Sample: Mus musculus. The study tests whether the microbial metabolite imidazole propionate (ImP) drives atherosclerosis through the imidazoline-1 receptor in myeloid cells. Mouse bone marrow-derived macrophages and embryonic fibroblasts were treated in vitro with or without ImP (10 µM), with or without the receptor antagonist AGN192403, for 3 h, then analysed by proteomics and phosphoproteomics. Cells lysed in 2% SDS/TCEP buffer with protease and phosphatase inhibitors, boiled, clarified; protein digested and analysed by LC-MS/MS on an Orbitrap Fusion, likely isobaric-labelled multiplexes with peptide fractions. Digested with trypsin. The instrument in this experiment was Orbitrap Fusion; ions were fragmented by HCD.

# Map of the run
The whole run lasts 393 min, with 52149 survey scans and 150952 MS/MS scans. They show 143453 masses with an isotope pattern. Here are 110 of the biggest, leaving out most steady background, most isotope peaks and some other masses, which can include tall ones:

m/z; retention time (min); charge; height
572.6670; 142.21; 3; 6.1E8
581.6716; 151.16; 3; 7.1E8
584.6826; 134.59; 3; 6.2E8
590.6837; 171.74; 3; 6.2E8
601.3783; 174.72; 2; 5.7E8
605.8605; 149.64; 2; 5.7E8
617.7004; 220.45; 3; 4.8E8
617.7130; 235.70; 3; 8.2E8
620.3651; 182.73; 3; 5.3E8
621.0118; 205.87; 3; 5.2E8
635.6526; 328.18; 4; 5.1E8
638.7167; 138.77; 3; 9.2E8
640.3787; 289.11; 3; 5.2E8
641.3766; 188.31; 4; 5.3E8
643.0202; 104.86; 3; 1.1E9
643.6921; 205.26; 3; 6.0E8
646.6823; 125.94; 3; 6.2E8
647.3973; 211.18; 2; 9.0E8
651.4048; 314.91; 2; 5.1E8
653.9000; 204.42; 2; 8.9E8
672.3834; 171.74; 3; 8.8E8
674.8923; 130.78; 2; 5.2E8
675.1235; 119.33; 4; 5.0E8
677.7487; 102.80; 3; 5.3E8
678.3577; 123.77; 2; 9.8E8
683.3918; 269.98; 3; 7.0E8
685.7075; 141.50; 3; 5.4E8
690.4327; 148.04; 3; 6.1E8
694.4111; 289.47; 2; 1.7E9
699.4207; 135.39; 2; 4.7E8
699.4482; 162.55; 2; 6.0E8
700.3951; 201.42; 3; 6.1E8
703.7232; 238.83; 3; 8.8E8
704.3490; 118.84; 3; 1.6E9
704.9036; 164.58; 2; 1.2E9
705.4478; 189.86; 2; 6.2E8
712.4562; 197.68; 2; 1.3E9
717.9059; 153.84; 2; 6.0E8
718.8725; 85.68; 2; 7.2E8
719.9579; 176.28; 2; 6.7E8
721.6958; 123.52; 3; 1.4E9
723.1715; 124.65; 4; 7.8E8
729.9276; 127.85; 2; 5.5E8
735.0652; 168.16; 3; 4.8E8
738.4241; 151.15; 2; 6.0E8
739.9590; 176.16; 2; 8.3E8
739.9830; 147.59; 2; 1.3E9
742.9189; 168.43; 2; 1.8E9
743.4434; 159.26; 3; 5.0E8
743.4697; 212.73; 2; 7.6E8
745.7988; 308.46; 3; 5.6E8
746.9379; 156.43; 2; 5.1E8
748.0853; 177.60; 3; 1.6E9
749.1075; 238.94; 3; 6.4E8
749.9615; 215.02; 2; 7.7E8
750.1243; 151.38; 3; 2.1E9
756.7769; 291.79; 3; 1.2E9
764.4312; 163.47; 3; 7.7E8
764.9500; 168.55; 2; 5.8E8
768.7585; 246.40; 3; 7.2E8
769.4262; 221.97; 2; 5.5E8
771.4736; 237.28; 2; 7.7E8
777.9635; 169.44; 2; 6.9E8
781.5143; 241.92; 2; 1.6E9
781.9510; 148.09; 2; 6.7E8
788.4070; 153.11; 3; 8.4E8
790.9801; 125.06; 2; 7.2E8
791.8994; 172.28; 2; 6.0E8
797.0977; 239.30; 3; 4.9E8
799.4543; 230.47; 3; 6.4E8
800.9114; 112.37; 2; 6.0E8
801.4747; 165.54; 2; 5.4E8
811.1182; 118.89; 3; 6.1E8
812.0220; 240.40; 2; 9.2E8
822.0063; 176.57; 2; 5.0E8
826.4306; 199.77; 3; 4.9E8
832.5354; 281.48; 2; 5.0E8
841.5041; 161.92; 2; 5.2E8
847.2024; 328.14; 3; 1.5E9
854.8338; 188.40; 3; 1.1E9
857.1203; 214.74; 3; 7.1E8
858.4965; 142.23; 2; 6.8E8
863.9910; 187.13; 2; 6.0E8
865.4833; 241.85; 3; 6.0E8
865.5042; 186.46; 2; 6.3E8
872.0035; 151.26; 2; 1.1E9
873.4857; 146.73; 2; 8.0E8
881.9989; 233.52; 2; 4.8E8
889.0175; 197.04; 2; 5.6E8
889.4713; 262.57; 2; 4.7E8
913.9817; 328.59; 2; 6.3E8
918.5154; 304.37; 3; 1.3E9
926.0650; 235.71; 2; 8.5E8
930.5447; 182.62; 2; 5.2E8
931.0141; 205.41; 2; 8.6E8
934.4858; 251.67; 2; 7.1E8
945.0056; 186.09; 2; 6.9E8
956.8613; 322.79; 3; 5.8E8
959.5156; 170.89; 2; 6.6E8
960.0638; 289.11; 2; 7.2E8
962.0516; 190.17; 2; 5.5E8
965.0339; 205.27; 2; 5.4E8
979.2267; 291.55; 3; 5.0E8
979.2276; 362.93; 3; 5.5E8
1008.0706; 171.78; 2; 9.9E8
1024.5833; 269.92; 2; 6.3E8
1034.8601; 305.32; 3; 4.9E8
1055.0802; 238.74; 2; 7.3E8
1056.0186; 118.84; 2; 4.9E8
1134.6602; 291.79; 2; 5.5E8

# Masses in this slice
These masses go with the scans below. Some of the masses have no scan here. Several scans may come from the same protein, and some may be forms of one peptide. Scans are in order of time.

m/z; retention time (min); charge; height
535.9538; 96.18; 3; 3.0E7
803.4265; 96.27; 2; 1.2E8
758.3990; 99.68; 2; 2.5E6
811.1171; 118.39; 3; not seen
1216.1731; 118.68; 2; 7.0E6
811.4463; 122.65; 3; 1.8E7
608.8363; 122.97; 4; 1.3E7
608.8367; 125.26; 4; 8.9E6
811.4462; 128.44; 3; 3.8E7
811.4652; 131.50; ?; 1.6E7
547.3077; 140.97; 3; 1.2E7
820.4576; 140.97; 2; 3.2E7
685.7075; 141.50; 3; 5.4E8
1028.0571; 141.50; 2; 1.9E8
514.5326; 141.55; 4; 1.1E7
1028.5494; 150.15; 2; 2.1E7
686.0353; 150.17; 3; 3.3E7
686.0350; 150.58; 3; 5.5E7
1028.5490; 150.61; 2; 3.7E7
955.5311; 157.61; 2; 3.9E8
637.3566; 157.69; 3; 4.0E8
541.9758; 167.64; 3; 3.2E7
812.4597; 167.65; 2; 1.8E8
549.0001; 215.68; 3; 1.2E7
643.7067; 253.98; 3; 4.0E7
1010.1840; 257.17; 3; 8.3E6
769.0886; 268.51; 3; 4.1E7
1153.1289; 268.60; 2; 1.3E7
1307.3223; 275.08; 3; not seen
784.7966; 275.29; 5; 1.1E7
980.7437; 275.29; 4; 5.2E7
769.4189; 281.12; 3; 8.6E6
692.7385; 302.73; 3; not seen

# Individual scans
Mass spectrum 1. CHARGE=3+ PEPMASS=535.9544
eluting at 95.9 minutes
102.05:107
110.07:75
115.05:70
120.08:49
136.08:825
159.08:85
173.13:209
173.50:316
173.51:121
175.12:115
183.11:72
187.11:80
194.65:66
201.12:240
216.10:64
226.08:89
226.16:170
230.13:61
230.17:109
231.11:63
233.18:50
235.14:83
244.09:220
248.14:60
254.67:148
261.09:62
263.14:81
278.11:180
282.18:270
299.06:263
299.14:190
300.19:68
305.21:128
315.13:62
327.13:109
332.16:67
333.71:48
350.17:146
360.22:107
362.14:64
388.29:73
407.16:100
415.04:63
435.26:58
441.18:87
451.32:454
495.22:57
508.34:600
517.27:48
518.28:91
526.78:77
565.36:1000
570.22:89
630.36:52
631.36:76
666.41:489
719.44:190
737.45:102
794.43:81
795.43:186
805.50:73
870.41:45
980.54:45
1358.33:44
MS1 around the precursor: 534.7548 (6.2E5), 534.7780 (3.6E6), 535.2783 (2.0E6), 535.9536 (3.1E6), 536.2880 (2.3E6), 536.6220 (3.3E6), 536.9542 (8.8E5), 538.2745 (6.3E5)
Candidate sequences:
1) ISVYYNEATGGK[TMTpro] - confident, 99%
Ions assigned:
102.05	imm E
115.05	int. GG
136.08	imm Y
159.08	int. TG
173.13	a2
183.11	b2-H2O
187.11	int. SV
201.12	b2
216.10	int. TGG
226.08	int. NE-H2O
226.16	y1^2
235.14	int. VY-CO
244.09	int. NE
254.67	y2^2
263.14	int. VY
278.11	int. YN
282.18	b3-H2O
299.14	int. YY-CO
300.19	b3
305.21	intact tag
315.13	int. NEA
327.13	int. YY
332.16	int. SVY-H2O
333.71	y4^2
350.17	int. SVY
360.22	y5-H2O^2
407.16	int. YNE
441.18	int. YYN
451.32	y1
508.34	y2
565.36	y3
570.22	int. YYNE
666.41	y4
719.44	y5-H2O
737.45	y5
980.54	y7

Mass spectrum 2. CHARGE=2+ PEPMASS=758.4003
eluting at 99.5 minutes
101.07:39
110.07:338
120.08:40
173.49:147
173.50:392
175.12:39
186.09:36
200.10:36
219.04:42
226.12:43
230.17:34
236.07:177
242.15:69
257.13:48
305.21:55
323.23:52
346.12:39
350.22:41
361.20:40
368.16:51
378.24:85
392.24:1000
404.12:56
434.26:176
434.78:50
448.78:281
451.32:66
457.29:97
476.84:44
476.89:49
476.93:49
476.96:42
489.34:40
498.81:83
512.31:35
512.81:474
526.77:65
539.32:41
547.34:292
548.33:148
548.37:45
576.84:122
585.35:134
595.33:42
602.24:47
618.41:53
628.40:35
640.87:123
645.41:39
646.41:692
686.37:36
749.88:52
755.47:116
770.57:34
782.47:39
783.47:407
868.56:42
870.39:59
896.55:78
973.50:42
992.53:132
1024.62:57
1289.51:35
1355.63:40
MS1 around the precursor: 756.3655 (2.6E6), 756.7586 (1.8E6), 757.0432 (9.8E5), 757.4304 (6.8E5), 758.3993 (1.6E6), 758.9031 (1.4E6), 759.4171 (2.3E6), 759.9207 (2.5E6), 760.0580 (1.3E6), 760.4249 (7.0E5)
Candidate sequences:
1) [TMTpro]-EIVHIQAGQC[Carbamidomethyl]G - possible, 50%
2) [TMTpro]-EIVHLQAGQC[Carbamidomethyl]G - possible, 50%
Ions assigned under the best match:
101.07	imm Q
110.07	imm H
186.09	int. GQ
200.10	int. QA
236.07	y2
242.15	int. IQ
257.13	int. QAG
305.21	intact tag
346.12	y3-H2O
350.22	int. IVH
404.12	y4-NH3
434.26	b1
448.78	b5^2
512.81	b6^2
539.32	b7-H2O^2
547.34	b2
548.33	b7^2
576.84	b8^2
618.41	a3
628.40	b3-H2O
640.87	b9^2
646.41	b3
749.88	prec-NH3^2
755.47	a4
783.47	b4
868.56	a5
870.39	y8
896.55	b5
1024.62	b6

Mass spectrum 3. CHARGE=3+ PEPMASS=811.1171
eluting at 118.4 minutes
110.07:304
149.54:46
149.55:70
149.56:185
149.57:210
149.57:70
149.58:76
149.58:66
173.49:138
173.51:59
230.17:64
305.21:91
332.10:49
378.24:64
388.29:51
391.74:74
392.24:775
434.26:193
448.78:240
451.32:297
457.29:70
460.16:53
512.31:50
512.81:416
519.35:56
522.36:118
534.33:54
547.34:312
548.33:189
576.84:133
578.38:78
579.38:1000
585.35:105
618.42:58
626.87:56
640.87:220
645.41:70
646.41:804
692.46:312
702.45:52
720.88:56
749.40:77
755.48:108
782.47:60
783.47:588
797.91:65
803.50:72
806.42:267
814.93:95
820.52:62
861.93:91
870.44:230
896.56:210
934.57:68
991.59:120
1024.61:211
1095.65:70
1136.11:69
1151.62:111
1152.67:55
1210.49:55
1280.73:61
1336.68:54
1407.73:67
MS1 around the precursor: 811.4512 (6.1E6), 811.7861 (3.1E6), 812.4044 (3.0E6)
Candidate sequences:
1) [TMTpro]-EIVHIQAGQC[Carbamidomethyl]GNQIGAK[TMTpro] - possible, 50%
2) [TMTpro]-EIVHLQAGQC[Carbamidomethyl]GNQIGAK[TMTpro] - possible, 50%
Ions assigned under the best match:
110.07	imm H
305.21	intact tag
332.10	int. C[Carbamidomethyl]GN
392.24	b4^2
434.26	b1
448.78	b5^2
451.32	y1
460.16	int. QC[Carbamidomethyl]GN
512.81	b6^2
519.35	a2
522.36	y2
547.34	b2
548.33	b7^2
576.84	b8^2
579.38	y3
618.42	a3
640.87	b9^2
646.41	b3
692.46	y4
720.88	b10^2
749.40	b11^2
755.48	a4
783.47	b4
797.91	b12-NH3^2
803.50	y5-NH3
806.42	b12^2
820.52	y5
861.93	b13-NH3^2
870.44	b13^2
896.56	b5
934.57	y6
991.59	y7
1024.61	b6
1095.65	b7
1151.62	y8
1152.67	b8
1280.73	b9
1407.73	y11

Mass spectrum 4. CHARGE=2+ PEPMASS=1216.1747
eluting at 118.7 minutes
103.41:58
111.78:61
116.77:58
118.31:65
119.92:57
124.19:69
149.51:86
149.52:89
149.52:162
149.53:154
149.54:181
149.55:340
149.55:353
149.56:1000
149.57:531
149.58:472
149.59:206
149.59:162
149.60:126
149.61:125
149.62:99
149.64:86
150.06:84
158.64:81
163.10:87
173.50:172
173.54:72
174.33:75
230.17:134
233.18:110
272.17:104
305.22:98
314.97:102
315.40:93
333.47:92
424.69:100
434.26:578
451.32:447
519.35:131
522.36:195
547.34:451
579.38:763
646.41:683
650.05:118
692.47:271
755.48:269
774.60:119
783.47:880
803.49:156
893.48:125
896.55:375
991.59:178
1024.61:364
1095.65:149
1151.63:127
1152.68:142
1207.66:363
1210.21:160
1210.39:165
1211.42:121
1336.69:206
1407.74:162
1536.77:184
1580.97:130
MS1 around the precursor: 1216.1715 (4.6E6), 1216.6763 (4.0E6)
Candidate sequences:
1) [TMTpro]-EIVHIQAGQC[Carbamidomethyl]GNQIGAK[TMTpro] - possible, 50%
2) [TMTpro]-EIVHLQAGQC[Carbamidomethyl]GNQIGAK[TMTpro] - possible, 50%
Ions assigned under the best match:
434.26	b1
451.32	y1
519.35	a2
522.36	y2
547.34	b2
579.38	y3
646.41	b3
692.47	y4
755.48	a4
783.47	b4
893.48	y14^2
896.55	b5
991.59	y7
1024.61	b6
1095.65	b7
1151.63	y8
1152.68	b8
1207.66	prec-NH3^2
1336.69	y10
1407.74	y11

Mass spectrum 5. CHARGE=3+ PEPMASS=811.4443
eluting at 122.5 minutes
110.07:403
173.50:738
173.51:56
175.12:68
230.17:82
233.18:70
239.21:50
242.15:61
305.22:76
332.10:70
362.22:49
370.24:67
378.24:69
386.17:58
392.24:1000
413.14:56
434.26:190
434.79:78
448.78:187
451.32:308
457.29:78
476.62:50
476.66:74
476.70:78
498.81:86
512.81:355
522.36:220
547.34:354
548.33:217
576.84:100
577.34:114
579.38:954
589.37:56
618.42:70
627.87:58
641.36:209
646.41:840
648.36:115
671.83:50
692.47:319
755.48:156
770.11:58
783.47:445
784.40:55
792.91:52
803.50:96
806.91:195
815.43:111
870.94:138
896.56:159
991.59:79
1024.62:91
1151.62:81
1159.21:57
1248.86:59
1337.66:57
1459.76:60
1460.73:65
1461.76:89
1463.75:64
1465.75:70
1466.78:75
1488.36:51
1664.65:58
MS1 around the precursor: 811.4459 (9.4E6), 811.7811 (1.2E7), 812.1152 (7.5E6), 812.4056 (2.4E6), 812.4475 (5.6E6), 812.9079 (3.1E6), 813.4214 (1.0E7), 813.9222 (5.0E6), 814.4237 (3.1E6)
Candidate sequences:
1) [TMTpro]-EIVHIQAGQ[Deamidated]C[Carbamidomethyl]GNQIGAK[TMTpro] - possible, 50%
2) [TMTpro]-EIVHLQAGQ[Deamidated]C[Carbamidomethyl]GNQIGAK[TMTpro] - possible, 50%
Ions assigned under the best match:
110.07	imm H
242.15	int. IQ
305.22	intact tag
332.10	int. C[Carbamidomethyl]GN
386.17	int. QAGQ[Deamidated]
392.24	b4^2
434.26	b1
448.78	b5^2
451.32	y1
512.81	b6^2
522.36	y2
547.34	b2
548.33	b7^2
576.84	b8^2
577.34	b8^2 13C
579.38	y3
618.42	a3
641.36	b9^2
646.41	b3
692.47	y4
755.48	a4
783.47	b4
803.50	y5-NH3
806.91	b12^2
870.94	b13^2
896.56	b5
991.59	y7
1024.62	b6
1151.62	y8

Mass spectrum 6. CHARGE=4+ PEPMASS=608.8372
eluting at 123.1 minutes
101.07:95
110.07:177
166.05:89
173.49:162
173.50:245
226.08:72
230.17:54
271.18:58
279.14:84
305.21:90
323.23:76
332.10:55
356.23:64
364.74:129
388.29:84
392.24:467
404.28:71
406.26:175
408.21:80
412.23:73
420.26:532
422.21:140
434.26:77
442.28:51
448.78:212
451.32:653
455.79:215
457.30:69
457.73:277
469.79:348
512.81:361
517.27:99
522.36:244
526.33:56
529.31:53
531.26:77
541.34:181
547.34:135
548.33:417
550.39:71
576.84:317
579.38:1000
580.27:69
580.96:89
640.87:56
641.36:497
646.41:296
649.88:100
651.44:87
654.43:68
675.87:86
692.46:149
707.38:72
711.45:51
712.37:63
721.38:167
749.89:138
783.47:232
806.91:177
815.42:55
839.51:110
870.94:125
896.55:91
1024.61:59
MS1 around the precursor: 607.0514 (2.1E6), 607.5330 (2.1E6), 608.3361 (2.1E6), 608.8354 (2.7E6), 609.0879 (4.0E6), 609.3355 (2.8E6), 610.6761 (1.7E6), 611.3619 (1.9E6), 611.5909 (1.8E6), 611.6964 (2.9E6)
Candidate sequences:
1) [TMTpro]-EIVHIQAGQ[Deamidated]C[Carbamidomethyl]GNQIGAK[TMTpro] - possible, 50%
2) [TMTpro]-EIVHLQAGQ[Deamidated]C[Carbamidomethyl]GNQIGAK[TMTpro] - possible, 50%
Ions assigned under the best match:
101.07	imm Q
110.07	imm H
305.21	intact tag
332.10	int. C[Carbamidomethyl]GN
392.24	b4^2
406.26	a1
434.26	b1
448.78	b5^2
451.32	y1
512.81	b6^2
522.36	y2
547.34	b2
548.33	b7^2
576.84	b8^2
579.38	y3
641.36	b9^2
646.41	b3
692.46	y4
712.37	b10-H2O^2
721.38	b10^2
749.89	b11^2
783.47	b4
806.91	b12^2
870.94	b13^2
896.55	b5
1024.61	b6

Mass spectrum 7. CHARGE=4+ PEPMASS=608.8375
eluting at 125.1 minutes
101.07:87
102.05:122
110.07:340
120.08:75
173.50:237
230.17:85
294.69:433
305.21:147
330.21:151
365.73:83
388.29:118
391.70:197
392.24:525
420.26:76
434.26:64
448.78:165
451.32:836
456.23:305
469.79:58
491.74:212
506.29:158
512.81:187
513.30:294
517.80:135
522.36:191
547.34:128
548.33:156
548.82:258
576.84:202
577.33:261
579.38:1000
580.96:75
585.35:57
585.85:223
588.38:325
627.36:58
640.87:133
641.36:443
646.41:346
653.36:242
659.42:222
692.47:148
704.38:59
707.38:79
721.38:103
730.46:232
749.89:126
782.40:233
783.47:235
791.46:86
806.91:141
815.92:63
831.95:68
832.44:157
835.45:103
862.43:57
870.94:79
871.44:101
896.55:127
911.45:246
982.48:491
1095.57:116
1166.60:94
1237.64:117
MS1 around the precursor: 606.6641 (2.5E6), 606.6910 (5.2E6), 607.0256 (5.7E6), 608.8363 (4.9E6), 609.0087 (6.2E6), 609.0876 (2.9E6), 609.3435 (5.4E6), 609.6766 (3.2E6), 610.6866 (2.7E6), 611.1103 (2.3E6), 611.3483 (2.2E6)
Candidate sequences:
1) [TMTpro]-EIVHIQAGQ[Deamidated]C[Carbamidomethyl]GNQIGAK[TMTpro] - unlikely, 35%
2) [TMTpro]-EIVHIQ[Deamidated]AGQC[Carbamidomethyl]GNQIGAK[TMTpro] - unlikely, 30%
3) [TMTpro]-EIVHLQ[Deamidated]AGQC[Carbamidomethyl]GNQIGAK[TMTpro] - unlikely, 30%
Ions assigned under the best match:
101.07	imm Q
102.05	imm E
110.07	imm H
305.21	intact tag
392.24	b4^2
434.26	b1
448.78	b5^2
451.32	y1
512.81	b6^2
522.36	y2
547.34	b2
548.33	b7^2
576.84	b8^2
579.38	y3
641.36	b9^2
646.41	b3
692.47	y4
721.38	b10^2
749.89	b11^2
783.47	b4
806.91	b12^2
862.43	b13-NH3^2
870.94	b13^2
871.44	b13^2 13C
896.55	b5

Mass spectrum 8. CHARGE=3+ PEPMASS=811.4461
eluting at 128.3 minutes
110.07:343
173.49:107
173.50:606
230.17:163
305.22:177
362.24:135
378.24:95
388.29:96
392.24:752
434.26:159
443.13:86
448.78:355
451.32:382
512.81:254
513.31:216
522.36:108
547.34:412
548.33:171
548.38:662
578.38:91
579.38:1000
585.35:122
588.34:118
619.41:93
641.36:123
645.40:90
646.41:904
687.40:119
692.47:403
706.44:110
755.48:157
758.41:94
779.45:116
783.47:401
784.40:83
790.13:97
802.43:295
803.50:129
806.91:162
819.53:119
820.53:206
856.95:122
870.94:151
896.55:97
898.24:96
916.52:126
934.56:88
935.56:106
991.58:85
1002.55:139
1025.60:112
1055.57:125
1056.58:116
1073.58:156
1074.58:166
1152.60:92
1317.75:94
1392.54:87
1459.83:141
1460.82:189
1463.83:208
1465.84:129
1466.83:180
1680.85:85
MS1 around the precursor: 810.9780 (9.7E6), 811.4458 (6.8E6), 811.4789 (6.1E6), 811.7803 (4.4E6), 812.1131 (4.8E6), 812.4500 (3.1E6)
Candidate sequences:
1) [TMTpro]-EIVHIQAGQ[Deamidated]C[Carbamidomethyl]GNQIGAK[TMTpro] - possible, 40%
2) [TMTpro]-EIVHIQ[Deamidated]AGQC[Carbamidomethyl]GNQIGAK[TMTpro] - unlikely, 20%
3) [TMTpro]-EIVHLQ[Deamidated]AGQC[Carbamidomethyl]GNQIGAK[TMTpro] - unlikely, 20%
4) [TMTpro]-EIVHIQAGQC[Carbamidomethyl]GN[Deamidated]QIGAK[TMTpro] - unlikely, 15%
Ions assigned under the best match:
110.07	imm H
305.22	intact tag
392.24	b4^2
434.26	b1
448.78	b5^2
451.32	y1
512.81	b6^2
522.36	y2
547.34	b2
548.33	b7^2
579.38	y3
641.36	b9^2
646.41	b3
692.47	y4
755.48	a4
783.47	b4
803.50	y5-NH3
806.91	b12^2
820.53	y5
870.94	b13^2
896.55	b5

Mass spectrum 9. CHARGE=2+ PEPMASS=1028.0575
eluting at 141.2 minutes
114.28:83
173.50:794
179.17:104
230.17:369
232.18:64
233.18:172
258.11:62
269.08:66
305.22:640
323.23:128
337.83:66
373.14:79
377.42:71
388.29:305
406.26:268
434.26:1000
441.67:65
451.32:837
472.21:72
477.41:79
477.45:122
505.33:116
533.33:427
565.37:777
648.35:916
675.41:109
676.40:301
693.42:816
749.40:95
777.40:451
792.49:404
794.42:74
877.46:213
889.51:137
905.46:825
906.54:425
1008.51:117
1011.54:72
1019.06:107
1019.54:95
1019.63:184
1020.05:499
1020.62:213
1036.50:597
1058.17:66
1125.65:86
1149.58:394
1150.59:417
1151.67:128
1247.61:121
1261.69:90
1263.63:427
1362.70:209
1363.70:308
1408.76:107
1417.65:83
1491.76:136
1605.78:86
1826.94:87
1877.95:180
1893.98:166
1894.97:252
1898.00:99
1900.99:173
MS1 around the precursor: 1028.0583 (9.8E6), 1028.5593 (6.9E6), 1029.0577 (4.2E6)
Candidate sequences:
1) [TMTpro]-EVDEQMLNVQNK[TMTpro] - confident, 99%
Ions assigned:
258.11	int. EQ
305.22	intact tag
373.14	int. DEQ
406.26	a1
434.26	b1
451.32	y1
472.21	int. VDEQ
505.33	a2
533.33	b2
565.37	y2
648.35	b3
675.41	y3-H2O
676.40	y3-NH3
693.42	y3
749.40	a4
777.40	b4
792.49	y4
877.46	a5
889.51	y5-NH3
905.46	b5
906.54	y5
1008.51	a6
1019.06	prec-H2O^2
1019.63	y6
1020.62	y6 13C
1036.50	b6
1149.58	b7
1150.59	b7 13C
1261.69	y8-NH3
1263.63	b8
1362.70	b9
1363.70	b9 13C

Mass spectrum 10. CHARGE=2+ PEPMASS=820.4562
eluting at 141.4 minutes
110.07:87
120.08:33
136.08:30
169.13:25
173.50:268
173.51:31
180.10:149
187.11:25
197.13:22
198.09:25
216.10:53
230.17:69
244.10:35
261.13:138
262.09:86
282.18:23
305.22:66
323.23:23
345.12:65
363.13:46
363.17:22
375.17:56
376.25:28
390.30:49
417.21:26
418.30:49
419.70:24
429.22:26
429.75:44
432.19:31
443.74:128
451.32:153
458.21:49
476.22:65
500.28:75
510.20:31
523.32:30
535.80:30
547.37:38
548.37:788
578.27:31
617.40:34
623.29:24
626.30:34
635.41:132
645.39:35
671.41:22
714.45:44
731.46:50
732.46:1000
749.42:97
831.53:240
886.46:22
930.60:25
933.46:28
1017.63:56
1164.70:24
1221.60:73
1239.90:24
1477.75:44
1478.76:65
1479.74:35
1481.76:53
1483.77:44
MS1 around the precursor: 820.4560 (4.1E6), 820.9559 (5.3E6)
Candidate sequences:
1) IM[Oxidation]NTFSVVPSPK[TMTpro] - confident, 99%
Ions assigned:
120.08	imm F
187.11	int. SV
197.13	b2-CH4SO
198.09	int. NT-H2O
216.10	int. NT
261.13	b2
262.09	int. M[Oxidation]N
305.22	intact tag
345.12	int. M[Oxidation]NT-H2O
363.13	int. M[Oxidation]NT
363.17	int. NTF
375.17	b3
451.32	y1
458.21	b4-H2O
476.22	b4
510.20	int. M[Oxidation]NTF
548.37	y2
617.40	y3-H2O
623.29	b5
635.41	y3
714.45	y4-H2O
732.46	y4
831.53	y5
930.60	y6
1017.63	y7
1164.70	y8

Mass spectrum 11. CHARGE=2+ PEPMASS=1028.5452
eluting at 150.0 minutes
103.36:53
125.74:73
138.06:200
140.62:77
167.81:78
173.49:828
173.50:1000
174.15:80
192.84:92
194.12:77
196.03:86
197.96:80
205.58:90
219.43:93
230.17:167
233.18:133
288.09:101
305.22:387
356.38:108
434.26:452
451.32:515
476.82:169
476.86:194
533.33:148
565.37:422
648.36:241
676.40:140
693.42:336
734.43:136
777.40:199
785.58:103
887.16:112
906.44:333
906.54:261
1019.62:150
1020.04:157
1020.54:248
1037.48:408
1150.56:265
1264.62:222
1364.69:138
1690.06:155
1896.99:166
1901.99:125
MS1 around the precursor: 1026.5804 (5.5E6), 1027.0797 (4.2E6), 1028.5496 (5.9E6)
Relative to scan 9, the neutral mass is about 0.98 Da heavier. The peaks in common include scan 9's b2, b3, b4, y1, y2, y3, y5 and y6. Moved by the same mass: scan 9's b5 to 906.44, b6 to 1037.48, b7 to 1150.56, b8 to 1264.62.
Candidate sequences:
1) [TMTpro]-EVDEQ[Deamidated]MLNVQNK[TMTpro] - confident, 99%
Ions assigned:
305.22	intact tag
434.26	b1
451.32	y1
533.33	b2
565.37	y2
648.36	b3
676.40	y3-NH3
693.42	y3
777.40	b4
906.44	b5
906.54	y5
1019.62	y6
1020.04	prec-NH3^2
1020.54	prec-NH3^2 13C
1037.48	b6
1150.56	b7
1264.62	b8

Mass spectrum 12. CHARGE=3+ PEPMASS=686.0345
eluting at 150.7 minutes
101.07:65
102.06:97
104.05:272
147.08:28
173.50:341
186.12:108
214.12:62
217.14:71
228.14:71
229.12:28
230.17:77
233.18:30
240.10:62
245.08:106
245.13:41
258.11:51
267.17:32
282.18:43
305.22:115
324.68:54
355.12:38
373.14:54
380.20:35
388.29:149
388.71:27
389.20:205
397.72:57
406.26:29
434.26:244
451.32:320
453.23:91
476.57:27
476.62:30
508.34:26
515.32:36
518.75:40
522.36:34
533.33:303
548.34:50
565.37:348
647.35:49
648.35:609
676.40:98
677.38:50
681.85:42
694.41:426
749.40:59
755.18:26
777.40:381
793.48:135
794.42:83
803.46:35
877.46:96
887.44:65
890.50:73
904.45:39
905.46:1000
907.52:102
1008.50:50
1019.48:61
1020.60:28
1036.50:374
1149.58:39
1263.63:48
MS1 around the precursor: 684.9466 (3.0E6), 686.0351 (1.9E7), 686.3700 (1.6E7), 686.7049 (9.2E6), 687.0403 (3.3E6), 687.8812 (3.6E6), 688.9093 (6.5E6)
The same neutral mass as scan 11, in a different charge state. A modification may sit on another residue here, which would move the fragments between the two sites. The peaks in common include that scan's b1, b2, b3, b4, y1 and y2.
Candidate sequences:
1) [TMTpro]-EVDEQMLNVQ[Deamidated]NK[TMTpro] - confident, 99%
Ions assigned:
101.07	imm Q
102.06	imm E
104.05	imm M
186.12	int. NV-CO
214.12	int. NV
217.14	int. ML-CO
228.14	int. LN
229.12	int. VQ[Deamidated]
240.10	int. EQ-H2O
245.08	int. DE
245.13	int. ML
258.11	int. EQ
305.22	intact tag
355.12	int. DEQ-H2O
373.14	int. DEQ
406.26	a1
434.26	b1
451.32	y1
515.32	b2-H2O
533.33	b2
548.34	y2-NH3
565.37	y2
648.35	b3
676.40	y3-H2O
677.38	y3-NH3
694.41	y3
749.40	a4
777.40	b4
793.48	y4
877.46	a5
887.44	b5-H2O
890.50	y5-NH3
905.46	b5
907.52	y5
1008.50	a6
1019.48	b6-NH3
1020.60	y6
1036.50	b6
1149.58	b7
1263.63	b8

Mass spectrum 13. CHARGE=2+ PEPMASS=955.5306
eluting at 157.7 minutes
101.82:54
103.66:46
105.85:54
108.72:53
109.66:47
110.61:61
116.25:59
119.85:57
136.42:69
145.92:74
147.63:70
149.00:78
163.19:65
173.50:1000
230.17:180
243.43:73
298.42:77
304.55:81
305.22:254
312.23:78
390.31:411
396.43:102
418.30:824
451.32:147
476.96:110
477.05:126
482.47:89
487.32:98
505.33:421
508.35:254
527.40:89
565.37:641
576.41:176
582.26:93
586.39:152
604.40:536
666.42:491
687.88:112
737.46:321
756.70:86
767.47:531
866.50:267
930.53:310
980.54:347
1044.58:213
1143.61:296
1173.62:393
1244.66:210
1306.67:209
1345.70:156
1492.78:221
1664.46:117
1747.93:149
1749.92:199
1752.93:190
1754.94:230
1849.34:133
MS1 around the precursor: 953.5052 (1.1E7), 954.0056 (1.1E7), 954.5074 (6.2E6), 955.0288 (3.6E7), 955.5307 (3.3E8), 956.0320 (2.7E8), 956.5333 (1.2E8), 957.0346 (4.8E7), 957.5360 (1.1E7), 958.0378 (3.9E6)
Against scan 1, the neutral mass is about 304.21 Da heavier. Recurring here: that scan's y1, y2, y3, y4, y5 and y7. Shifted by that mass: that scan's b2 to 505.33, b3 to 604.40.
Candidate sequences:
1) [TMTpro]-ISVYYNEATGGK[TMTpro] - confident, 99%
Ions assigned:
305.22	intact tag
390.31	a1
418.30	b1
451.32	y1
487.32	b2-H2O
505.33	b2
508.35	y2
565.37	y3
576.41	a3
586.39	b3-H2O
604.40	b3
666.42	y4
737.46	y5
767.47	b4
866.50	y6
930.53	b5
980.54	y7
1044.58	b6
1143.61	y8
1173.62	b7
1244.66	b8
1306.67	y9
1345.70	b9
1492.78	y11

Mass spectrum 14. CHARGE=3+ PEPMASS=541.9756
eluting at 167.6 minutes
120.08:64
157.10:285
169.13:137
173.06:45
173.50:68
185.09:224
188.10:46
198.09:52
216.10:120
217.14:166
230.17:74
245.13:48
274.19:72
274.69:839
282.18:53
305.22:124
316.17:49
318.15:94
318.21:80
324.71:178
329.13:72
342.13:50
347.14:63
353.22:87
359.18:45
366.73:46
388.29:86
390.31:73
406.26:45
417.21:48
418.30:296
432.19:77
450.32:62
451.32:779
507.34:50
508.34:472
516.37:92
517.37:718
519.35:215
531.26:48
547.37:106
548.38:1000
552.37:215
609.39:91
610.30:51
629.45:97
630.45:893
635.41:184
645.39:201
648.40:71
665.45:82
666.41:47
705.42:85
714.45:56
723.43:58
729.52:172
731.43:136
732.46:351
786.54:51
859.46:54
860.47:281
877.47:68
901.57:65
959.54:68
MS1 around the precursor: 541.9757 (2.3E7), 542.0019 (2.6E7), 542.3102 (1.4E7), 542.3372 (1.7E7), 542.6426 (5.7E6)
Against scan 10, this peptide measures about 15.99 Da lighter. Recurring here: that scan's y1, y2, y3 and y4. Shifted by that mass: scan 10's b2 to 245.13, b3 to 359.18.
Candidate sequences:
1) IMNTFSVVPSPK[TMTpro] - confident, 99%
Ions assigned:
120.08	imm F
217.14	a2
245.13	b2
274.69	y2^2
305.22	intact tag
318.21	y3^2
329.13	int. MNT-H2O
347.14	int. MNT
359.18	b3
366.73	y4^2
451.32	y1
548.38	y2
635.41	y3
714.45	y4-H2O
732.46	y4

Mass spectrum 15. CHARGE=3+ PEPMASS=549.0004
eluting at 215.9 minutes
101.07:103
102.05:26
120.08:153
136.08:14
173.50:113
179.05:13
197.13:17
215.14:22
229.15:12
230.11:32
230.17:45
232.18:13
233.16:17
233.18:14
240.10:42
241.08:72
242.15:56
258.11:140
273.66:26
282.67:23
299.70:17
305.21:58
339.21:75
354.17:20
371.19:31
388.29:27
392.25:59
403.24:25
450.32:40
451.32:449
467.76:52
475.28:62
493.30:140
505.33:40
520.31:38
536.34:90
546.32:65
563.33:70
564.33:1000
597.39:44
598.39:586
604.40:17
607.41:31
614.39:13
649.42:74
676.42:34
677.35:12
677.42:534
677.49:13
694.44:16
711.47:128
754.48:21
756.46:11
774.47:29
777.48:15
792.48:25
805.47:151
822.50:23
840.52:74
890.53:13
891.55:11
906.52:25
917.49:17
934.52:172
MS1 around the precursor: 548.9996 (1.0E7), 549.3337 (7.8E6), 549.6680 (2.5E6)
Candidate sequences:
1) [TMTpro]-STAIQELFK[TMTpro] - confident, 99%
Ions assigned:
101.07	imm Q
102.05	imm E
120.08	imm F
230.11	int. QE-CO
240.10	int. QE-H2O
242.15	int. IQ
258.11	int. QE
299.70	y2^2
305.21	intact tag
371.19	int. IQE
392.25	b1
451.32	y1
475.28	b2-H2O
493.30	b2
536.34	a3
546.32	b3-H2O
564.33	b3
598.39	y2
649.42	a4
677.42	b4
694.44	y3-NH3
711.47	y3
777.48	a5
805.47	b5
822.50	y4-H2O
840.52	y4
906.52	a6
917.49	b6-NH3
934.52	b6

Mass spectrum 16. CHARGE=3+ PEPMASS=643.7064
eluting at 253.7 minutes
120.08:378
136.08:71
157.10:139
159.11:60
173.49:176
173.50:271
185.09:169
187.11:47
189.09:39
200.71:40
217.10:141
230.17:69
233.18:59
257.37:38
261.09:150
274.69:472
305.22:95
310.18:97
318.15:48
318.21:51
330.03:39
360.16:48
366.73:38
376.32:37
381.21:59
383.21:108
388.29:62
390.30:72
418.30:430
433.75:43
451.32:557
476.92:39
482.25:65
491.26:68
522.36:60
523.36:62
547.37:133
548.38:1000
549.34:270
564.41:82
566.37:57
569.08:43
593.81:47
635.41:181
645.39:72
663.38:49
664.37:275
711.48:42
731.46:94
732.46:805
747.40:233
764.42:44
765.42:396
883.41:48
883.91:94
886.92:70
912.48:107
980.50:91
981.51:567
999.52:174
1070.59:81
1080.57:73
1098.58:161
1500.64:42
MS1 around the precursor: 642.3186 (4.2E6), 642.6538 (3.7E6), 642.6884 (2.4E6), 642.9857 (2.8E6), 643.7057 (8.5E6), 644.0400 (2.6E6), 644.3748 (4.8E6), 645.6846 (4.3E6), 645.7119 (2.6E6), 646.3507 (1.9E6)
Compared with scan 14, the neutral mass is about 305.19 Da heavier. Recurring here: that scan's y1, y2, y2^2, y3, y3^2, y4 and y4^2. Moved by the same mass: that scan's b3 to 664.37.
Candidate sequences:
1) [TMTpro]-IMN[Deamidated]TFSVVPSPK[TMTpro] - confident, 99%
Ions assigned:
120.08	imm F
157.10	int. PS-CO
159.11	int. SV-CO
185.09	int. PS
187.11	int. SV
274.69	y2^2
305.22	intact tag
318.21	y3^2
366.73	y4^2
381.21	int. VPSP
390.30	a1
418.30	b1
451.32	y1
548.38	y2
549.34	b2
635.41	y3
664.37	b3
732.46	y4
747.40	b4-H2O
765.42	b4
912.48	b5
981.51	b6-H2O
999.52	b6
1070.59	a7
1080.57	b7-H2O
1098.58	b7

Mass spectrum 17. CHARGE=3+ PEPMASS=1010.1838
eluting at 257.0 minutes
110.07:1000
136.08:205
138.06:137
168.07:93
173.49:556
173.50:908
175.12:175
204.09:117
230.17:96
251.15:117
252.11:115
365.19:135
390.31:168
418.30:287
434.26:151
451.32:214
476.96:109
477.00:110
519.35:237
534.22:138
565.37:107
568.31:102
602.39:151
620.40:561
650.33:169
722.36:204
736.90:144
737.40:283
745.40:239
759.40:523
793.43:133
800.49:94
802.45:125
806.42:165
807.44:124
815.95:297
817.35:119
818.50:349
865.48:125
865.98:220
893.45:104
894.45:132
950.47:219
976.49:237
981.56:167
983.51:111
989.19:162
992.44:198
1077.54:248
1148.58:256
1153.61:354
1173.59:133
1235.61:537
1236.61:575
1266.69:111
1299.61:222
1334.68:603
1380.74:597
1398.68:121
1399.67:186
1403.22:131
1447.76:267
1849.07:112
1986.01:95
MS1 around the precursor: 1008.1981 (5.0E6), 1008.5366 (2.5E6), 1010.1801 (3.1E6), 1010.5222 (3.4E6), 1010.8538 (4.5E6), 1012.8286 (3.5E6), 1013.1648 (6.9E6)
Candidate sequences:
1) [TMTpro]-LTTPTYGDLNHLVSATM[Oxidation]SGVTTC[Carbamidomethyl]LR - confident, 99%
Ions assigned:
110.07	imm H
136.08	imm Y
175.12	y1
251.15	int. HL
252.11	int. NH
365.19	int. LNH
390.31	a1
418.30	b1
519.35	b2
534.22	int. PTYGD
602.39	b3-H2O
620.40	b3
650.33	y5
759.40	b11^2
800.49	b5-H2O
806.42	y7
807.44	b12-NH3^2
815.95	b12^2
818.50	b5
865.48	b13^2
865.98	b13^2 13C
893.45	y8
976.49	y9-CH4SO
981.56	b6
1077.54	y10-CH4SO
1148.58	y11-CH4SO
1153.61	b8
1235.61	y12-CH4SO
1236.61	y12-CH4SO 13C
1266.69	b9
1299.61	y12
1334.68	y13-CH4SO
1380.74	b10
1398.68	y13
1399.67	y13 13C
1447.76	y14-CH4SO

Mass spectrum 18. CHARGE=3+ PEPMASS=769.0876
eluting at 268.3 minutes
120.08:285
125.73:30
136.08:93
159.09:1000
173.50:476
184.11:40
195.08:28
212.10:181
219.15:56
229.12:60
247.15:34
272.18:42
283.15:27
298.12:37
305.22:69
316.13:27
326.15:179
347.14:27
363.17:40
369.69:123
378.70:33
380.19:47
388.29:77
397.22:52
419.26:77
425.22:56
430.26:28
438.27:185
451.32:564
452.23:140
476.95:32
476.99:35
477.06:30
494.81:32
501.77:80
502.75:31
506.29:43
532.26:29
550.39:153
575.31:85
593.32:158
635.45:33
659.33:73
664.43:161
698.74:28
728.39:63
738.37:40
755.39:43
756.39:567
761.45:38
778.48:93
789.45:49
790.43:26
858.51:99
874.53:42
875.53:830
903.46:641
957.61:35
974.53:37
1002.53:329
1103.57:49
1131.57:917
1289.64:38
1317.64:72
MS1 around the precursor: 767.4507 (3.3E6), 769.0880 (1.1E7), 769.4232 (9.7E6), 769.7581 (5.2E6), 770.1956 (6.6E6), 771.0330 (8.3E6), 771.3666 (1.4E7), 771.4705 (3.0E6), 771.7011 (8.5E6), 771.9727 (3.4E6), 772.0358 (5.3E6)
Candidate sequences:
1) [TMTpro]-NSSYFVEWIPNNVK[TMTpro] - confident, 99%
Ions assigned:
120.08	imm F
136.08	imm Y
159.09	imm W
184.11	int. PN-CO
212.10	int. PN
219.15	int. FV-CO
229.12	int. VE
247.15	int. FV
298.12	int. EW-H2O
305.22	intact tag
316.13	int. EW
326.15	int. PNN
397.22	int. WIP
419.26	b1
425.22	int. PNNV
438.27	y5^2
451.32	y1
494.81	y6^2
506.29	b2
550.39	y2
575.31	b3-H2O
593.32	b3
664.43	y3
728.39	a4
738.37	b4-H2O
756.39	b4
761.45	y4-NH3
778.48	y4
858.51	y5-NH3
875.53	y5
903.46	b5
974.53	a6
1002.53	b6
1103.57	a7
1131.57	b7
1317.64	b8

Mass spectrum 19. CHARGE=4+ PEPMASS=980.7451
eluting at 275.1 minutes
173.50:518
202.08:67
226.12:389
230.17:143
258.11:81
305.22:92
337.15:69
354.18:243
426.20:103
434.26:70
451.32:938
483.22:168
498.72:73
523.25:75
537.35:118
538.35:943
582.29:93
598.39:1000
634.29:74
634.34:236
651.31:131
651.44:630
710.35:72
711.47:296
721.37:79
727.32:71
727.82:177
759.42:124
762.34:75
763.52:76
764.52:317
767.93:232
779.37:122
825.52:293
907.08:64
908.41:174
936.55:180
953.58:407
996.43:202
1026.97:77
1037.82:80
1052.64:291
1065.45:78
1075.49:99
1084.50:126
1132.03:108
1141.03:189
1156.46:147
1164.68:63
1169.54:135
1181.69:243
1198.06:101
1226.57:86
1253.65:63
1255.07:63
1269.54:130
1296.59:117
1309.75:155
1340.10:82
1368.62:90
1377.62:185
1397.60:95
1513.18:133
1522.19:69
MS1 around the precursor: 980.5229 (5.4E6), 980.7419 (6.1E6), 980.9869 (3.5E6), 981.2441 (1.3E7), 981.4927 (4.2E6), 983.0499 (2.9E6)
Candidate sequences:
1) [TMTpro]-EAESC[Carbamidomethyl]DC[Carbamidomethyl]LQGFQLTHSLGGGTGSGMGTLLISK[TMTpro] - confident, 99%
Ions assigned:
202.08	int. GSG
305.22	intact tag
434.26	b1
451.32	y1
538.35	y2
634.34	b3
651.44	y3
721.37	b4
764.52	y4
996.43	b6
1075.49	b16-H2O^2
1084.50	b16^2
1132.03	b17-H2O^2
1141.03	b17^2
1156.46	b7
1169.54	b18^2
1198.06	b19^2
1226.57	b20^2
1269.54	b8
1296.59	b22-H2O^2
1340.10	b23-H2O^2
1368.62	b24-H2O^2
1377.62	b24^2
1397.60	b9
1513.18	b27-H2O^2
1522.19	b27^2

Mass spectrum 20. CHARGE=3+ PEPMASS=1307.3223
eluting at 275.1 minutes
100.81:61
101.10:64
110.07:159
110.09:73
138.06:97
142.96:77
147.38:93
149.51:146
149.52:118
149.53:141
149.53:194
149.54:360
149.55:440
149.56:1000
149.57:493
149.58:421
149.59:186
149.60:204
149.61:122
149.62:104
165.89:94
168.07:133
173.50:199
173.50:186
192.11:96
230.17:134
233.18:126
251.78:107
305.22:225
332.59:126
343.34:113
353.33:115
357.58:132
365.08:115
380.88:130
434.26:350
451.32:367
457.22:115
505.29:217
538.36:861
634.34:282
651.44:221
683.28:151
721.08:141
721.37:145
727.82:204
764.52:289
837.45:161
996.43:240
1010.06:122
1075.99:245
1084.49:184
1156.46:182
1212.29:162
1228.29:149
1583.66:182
The same neutral mass as scan 19, at another charge and at about the same time. Shared peaks include scan 19's b4, b6, b7, b16^2, y1, y2, y3 and y4.
Candidate sequences:
1) [TMTpro]-EAESC[Carbamidomethyl]DC[Carbamidomethyl]LQGFQLTHSLGGGTGSGMGTLLISK[TMTpro] - probable, 90%
Ions assigned:
110.07	imm H
305.22	intact tag
434.26	b1
451.32	y1
505.29	b2
538.36	y2
634.34	b3
651.44	y3
721.37	b4
764.52	y4
996.43	b6
1075.99	b16-NH3^2
1084.49	b16^2
1156.46	b7

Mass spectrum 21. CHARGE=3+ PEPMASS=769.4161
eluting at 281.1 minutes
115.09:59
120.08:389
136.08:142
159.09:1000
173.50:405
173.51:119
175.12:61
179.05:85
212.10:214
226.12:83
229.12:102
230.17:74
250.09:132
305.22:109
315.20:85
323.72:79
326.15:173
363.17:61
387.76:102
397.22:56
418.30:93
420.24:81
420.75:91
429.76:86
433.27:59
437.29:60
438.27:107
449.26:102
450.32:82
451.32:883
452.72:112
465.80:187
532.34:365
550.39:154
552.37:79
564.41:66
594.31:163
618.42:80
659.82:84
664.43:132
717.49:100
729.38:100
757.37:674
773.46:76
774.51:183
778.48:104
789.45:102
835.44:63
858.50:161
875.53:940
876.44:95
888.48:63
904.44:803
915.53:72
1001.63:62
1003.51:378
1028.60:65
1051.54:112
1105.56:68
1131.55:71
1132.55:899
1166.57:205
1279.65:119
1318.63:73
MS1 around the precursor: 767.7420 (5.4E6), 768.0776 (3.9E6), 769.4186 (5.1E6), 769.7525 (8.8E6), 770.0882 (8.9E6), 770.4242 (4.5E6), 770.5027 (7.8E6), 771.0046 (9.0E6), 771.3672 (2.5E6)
Compared with scan 18, this peptide measures about 0.99 Da heavier. Shared peaks include scan 18's y1, y2, y3, y4, y5 and y5^2. Moved by the same mass: that scan's b1 to 420.24, b3 to 594.31, b4 to 757.37, b5 to 904.44, b6 to 1003.51.
Candidate sequences:
1) [TMTpro]-N[Deamidated]SSYFVEWIPNNVK[TMTpro] - confident, 99%
Ions assigned:
120.08	imm F
136.08	imm Y
159.09	imm W
212.10	int. PN
229.12	int. VE
305.22	intact tag
326.15	int. PNN
397.22	int. WIP
420.24	b1
429.76	y5-NH3^2
438.27	y5^2
451.32	y1
550.39	y2
594.31	b3
664.43	y3
729.38	a4
757.37	b4
778.48	y4
858.50	y5-NH3
875.53	y5
876.44	a5
904.44	b5
1003.51	b6
1132.55	b7
1318.63	b8

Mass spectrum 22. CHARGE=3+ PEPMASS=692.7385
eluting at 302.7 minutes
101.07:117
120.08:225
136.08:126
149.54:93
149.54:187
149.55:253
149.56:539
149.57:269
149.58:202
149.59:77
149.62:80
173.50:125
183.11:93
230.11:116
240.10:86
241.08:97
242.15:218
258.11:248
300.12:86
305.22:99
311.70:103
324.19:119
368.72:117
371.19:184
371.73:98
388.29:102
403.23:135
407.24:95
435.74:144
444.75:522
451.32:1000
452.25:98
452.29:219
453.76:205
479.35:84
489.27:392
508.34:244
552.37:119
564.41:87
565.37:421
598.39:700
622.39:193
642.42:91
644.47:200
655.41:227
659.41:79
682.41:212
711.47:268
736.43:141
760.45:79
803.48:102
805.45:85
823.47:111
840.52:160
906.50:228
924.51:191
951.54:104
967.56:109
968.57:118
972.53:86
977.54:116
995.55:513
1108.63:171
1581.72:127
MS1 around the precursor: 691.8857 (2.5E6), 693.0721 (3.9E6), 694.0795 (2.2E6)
Relative to scan 15, this peptide measures about 431.21 Da heavier. Recurring here: scan 15's y1, y2, y3 and y4. Shifted by that mass: that scan's b1 to 823.47 (b5 here), b2 to 924.51 (b6 here), b3 to 995.55 (b7 here), b4 to 1108.63 (b8 here).
Candidate sequences:
1) [TMTpro]-FIGNSTAIQELFK[TMTpro] - confident, 99%
Ions assigned:
101.07	imm Q
120.08	imm F
230.11	int. QE-CO
240.10	int. QE-H2O
242.15	int. IQ
258.11	int. QE
305.22	intact tag
371.19	int. IQE
451.32	y1
452.29	b1
565.37	b2
598.39	y2
622.39	b3
711.47	y3
736.43	b4
805.45	b5-H2O
823.47	b5
840.52	y4
906.50	b6-H2O
924.51	b6
951.54	y5-NH3
968.57	y5
977.54	b7-H2O
995.55	b7
1108.63	b8

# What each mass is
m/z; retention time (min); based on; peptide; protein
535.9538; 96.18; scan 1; ISVYYNEATGGK[TMTpro]; Tubb5
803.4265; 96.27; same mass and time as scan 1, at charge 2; ISVYYNEATGGK[TMTpro]; Tubb5
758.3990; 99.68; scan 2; [TMTpro]-EIVHIQAGQC[Carbamidomethyl]G (I or L uncertain); Tubb5 (or a close relative)
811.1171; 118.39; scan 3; [TMTpro]-EIVHIQAGQC[Carbamidomethyl]GNQIGAK[TMTpro] (I or L uncertain); Tubb5 (or a close relative)
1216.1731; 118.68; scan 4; [TMTpro]-EIVHIQAGQC[Carbamidomethyl]GNQIGAK[TMTpro] (I or L uncertain); Tubb5 (or a close relative)
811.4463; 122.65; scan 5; [TMTpro]-EIVHIQAGQ[Deamidated]C[Carbamidomethyl]GNQIGAK[TMTpro] (I or L uncertain); Tubb5 (or a close relative)
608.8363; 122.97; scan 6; [TMTpro]-EIVHIQAGQ[Deamidated]C[Carbamidomethyl]GNQIGAK[TMTpro] (I or L uncertain); Tubb5 (or a close relative)
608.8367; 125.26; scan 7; [TMTpro]-EIVHIQAGQ[Deamidated]C[Carbamidomethyl]GNQIGAK[TMTpro] (site uncertain); Tubb5 (or a close relative)
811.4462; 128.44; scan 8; [TMTpro]-EIVHIQAGQ[Deamidated]C[Carbamidomethyl]GNQIGAK[TMTpro] (site uncertain); Tubb5 (or a close relative)
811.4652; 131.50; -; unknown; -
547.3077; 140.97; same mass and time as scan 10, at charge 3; IM[Oxidation]NTFSVVPSPK[TMTpro]; Tubb5 (or a close relative)
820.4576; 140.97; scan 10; IM[Oxidation]NTFSVVPSPK[TMTpro]; Tubb5 (or a close relative)
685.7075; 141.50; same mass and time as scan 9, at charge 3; [TMTpro]-EVDEQMLNVQNK[TMTpro]; Tubb5 (or a close relative)
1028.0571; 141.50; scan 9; [TMTpro]-EVDEQMLNVQNK[TMTpro]; Tubb5 (or a close relative)
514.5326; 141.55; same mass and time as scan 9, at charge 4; [TMTpro]-EVDEQMLNVQNK[TMTpro]; Tubb5 (or a close relative)
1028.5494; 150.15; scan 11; [TMTpro]-EVDEQ[Deamidated]MLNVQNK[TMTpro]; Tubb5 (or a close relative)
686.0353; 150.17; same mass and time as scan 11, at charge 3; [TMTpro]-EVDEQ[Deamidated]MLNVQNK[TMTpro]; Tubb5 (or a close relative)
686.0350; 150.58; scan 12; [TMTpro]-EVDEQMLNVQ[Deamidated]NK[TMTpro]; Tubb5 (or a close relative)
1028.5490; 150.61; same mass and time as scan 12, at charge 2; [TMTpro]-EVDEQMLNVQ[Deamidated]NK[TMTpro]; Tubb5 (or a close relative)
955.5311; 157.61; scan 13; [TMTpro]-ISVYYNEATGGK[TMTpro]; Tubb5
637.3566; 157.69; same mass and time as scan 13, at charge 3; [TMTpro]-ISVYYNEATGGK[TMTpro]; Tubb5
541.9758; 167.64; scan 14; IMNTFSVVPSPK[TMTpro]; Tubb5 (or a close relative)
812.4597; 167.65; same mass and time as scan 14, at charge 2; IMNTFSVVPSPK[TMTpro]; Tubb5 (or a close relative)
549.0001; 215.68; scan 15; [TMTpro]-STAIQELFK[TMTpro]; Tubb5 (or a close relative)
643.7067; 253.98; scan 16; [TMTpro]-IMN[Deamidated]TFSVVPSPK[TMTpro]; Tubb5 (or a close relative)
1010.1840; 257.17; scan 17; [TMTpro]-LTTPTYGDLNHLVSATM[Oxidation]SGVTTC[Carbamidomethyl]LR; Tubb5 (or a close relative)
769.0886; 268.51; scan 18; [TMTpro]-NSSYFVEWIPNNVK[TMTpro]; Tubb5 (or a close relative)
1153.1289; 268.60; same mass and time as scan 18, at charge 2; [TMTpro]-NSSYFVEWIPNNVK[TMTpro]; Tubb5 (or a close relative)
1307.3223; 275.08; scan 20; [TMTpro]-EAESC[Carbamidomethyl]DC[Carbamidomethyl]LQGFQLTHSLGGGTGSGMGTLLISK[TMTpro]; Tubb5 (or a close relative)
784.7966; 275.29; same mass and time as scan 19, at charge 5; [TMTpro]-EAESC[Carbamidomethyl]DC[Carbamidomethyl]LQGFQLTHSLGGGTGSGMGTLLISK[TMTpro]; Tubb5 (or a close relative)
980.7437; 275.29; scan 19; [TMTpro]-EAESC[Carbamidomethyl]DC[Carbamidomethyl]LQGFQLTHSLGGGTGSGMGTLLISK[TMTpro]; Tubb5 (or a close relative)
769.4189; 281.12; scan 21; [TMTpro]-N[Deamidated]SSYFVEWIPNNVK[TMTpro]; Tubb5 (or a close relative)
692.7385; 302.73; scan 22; [TMTpro]-FIGNSTAIQELFK[TMTpro]; Tubb5 (or a close relative)

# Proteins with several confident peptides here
- Scans 1, 2, 3, 4, 5, 6, 7, 8, 9, 10, 11, 12, 13, 14, 15, 16, 17, 18, 19, 20, 21 and 22: 10 peptides of Tubulin beta-5 chain (Tubb5, P99024). These scans cover residues 3-19, 47-58, 123-154, 163-174, 217-241, 325-350 and 367-379 of its 444 residues. 9 of the peptides could also come from a close relative.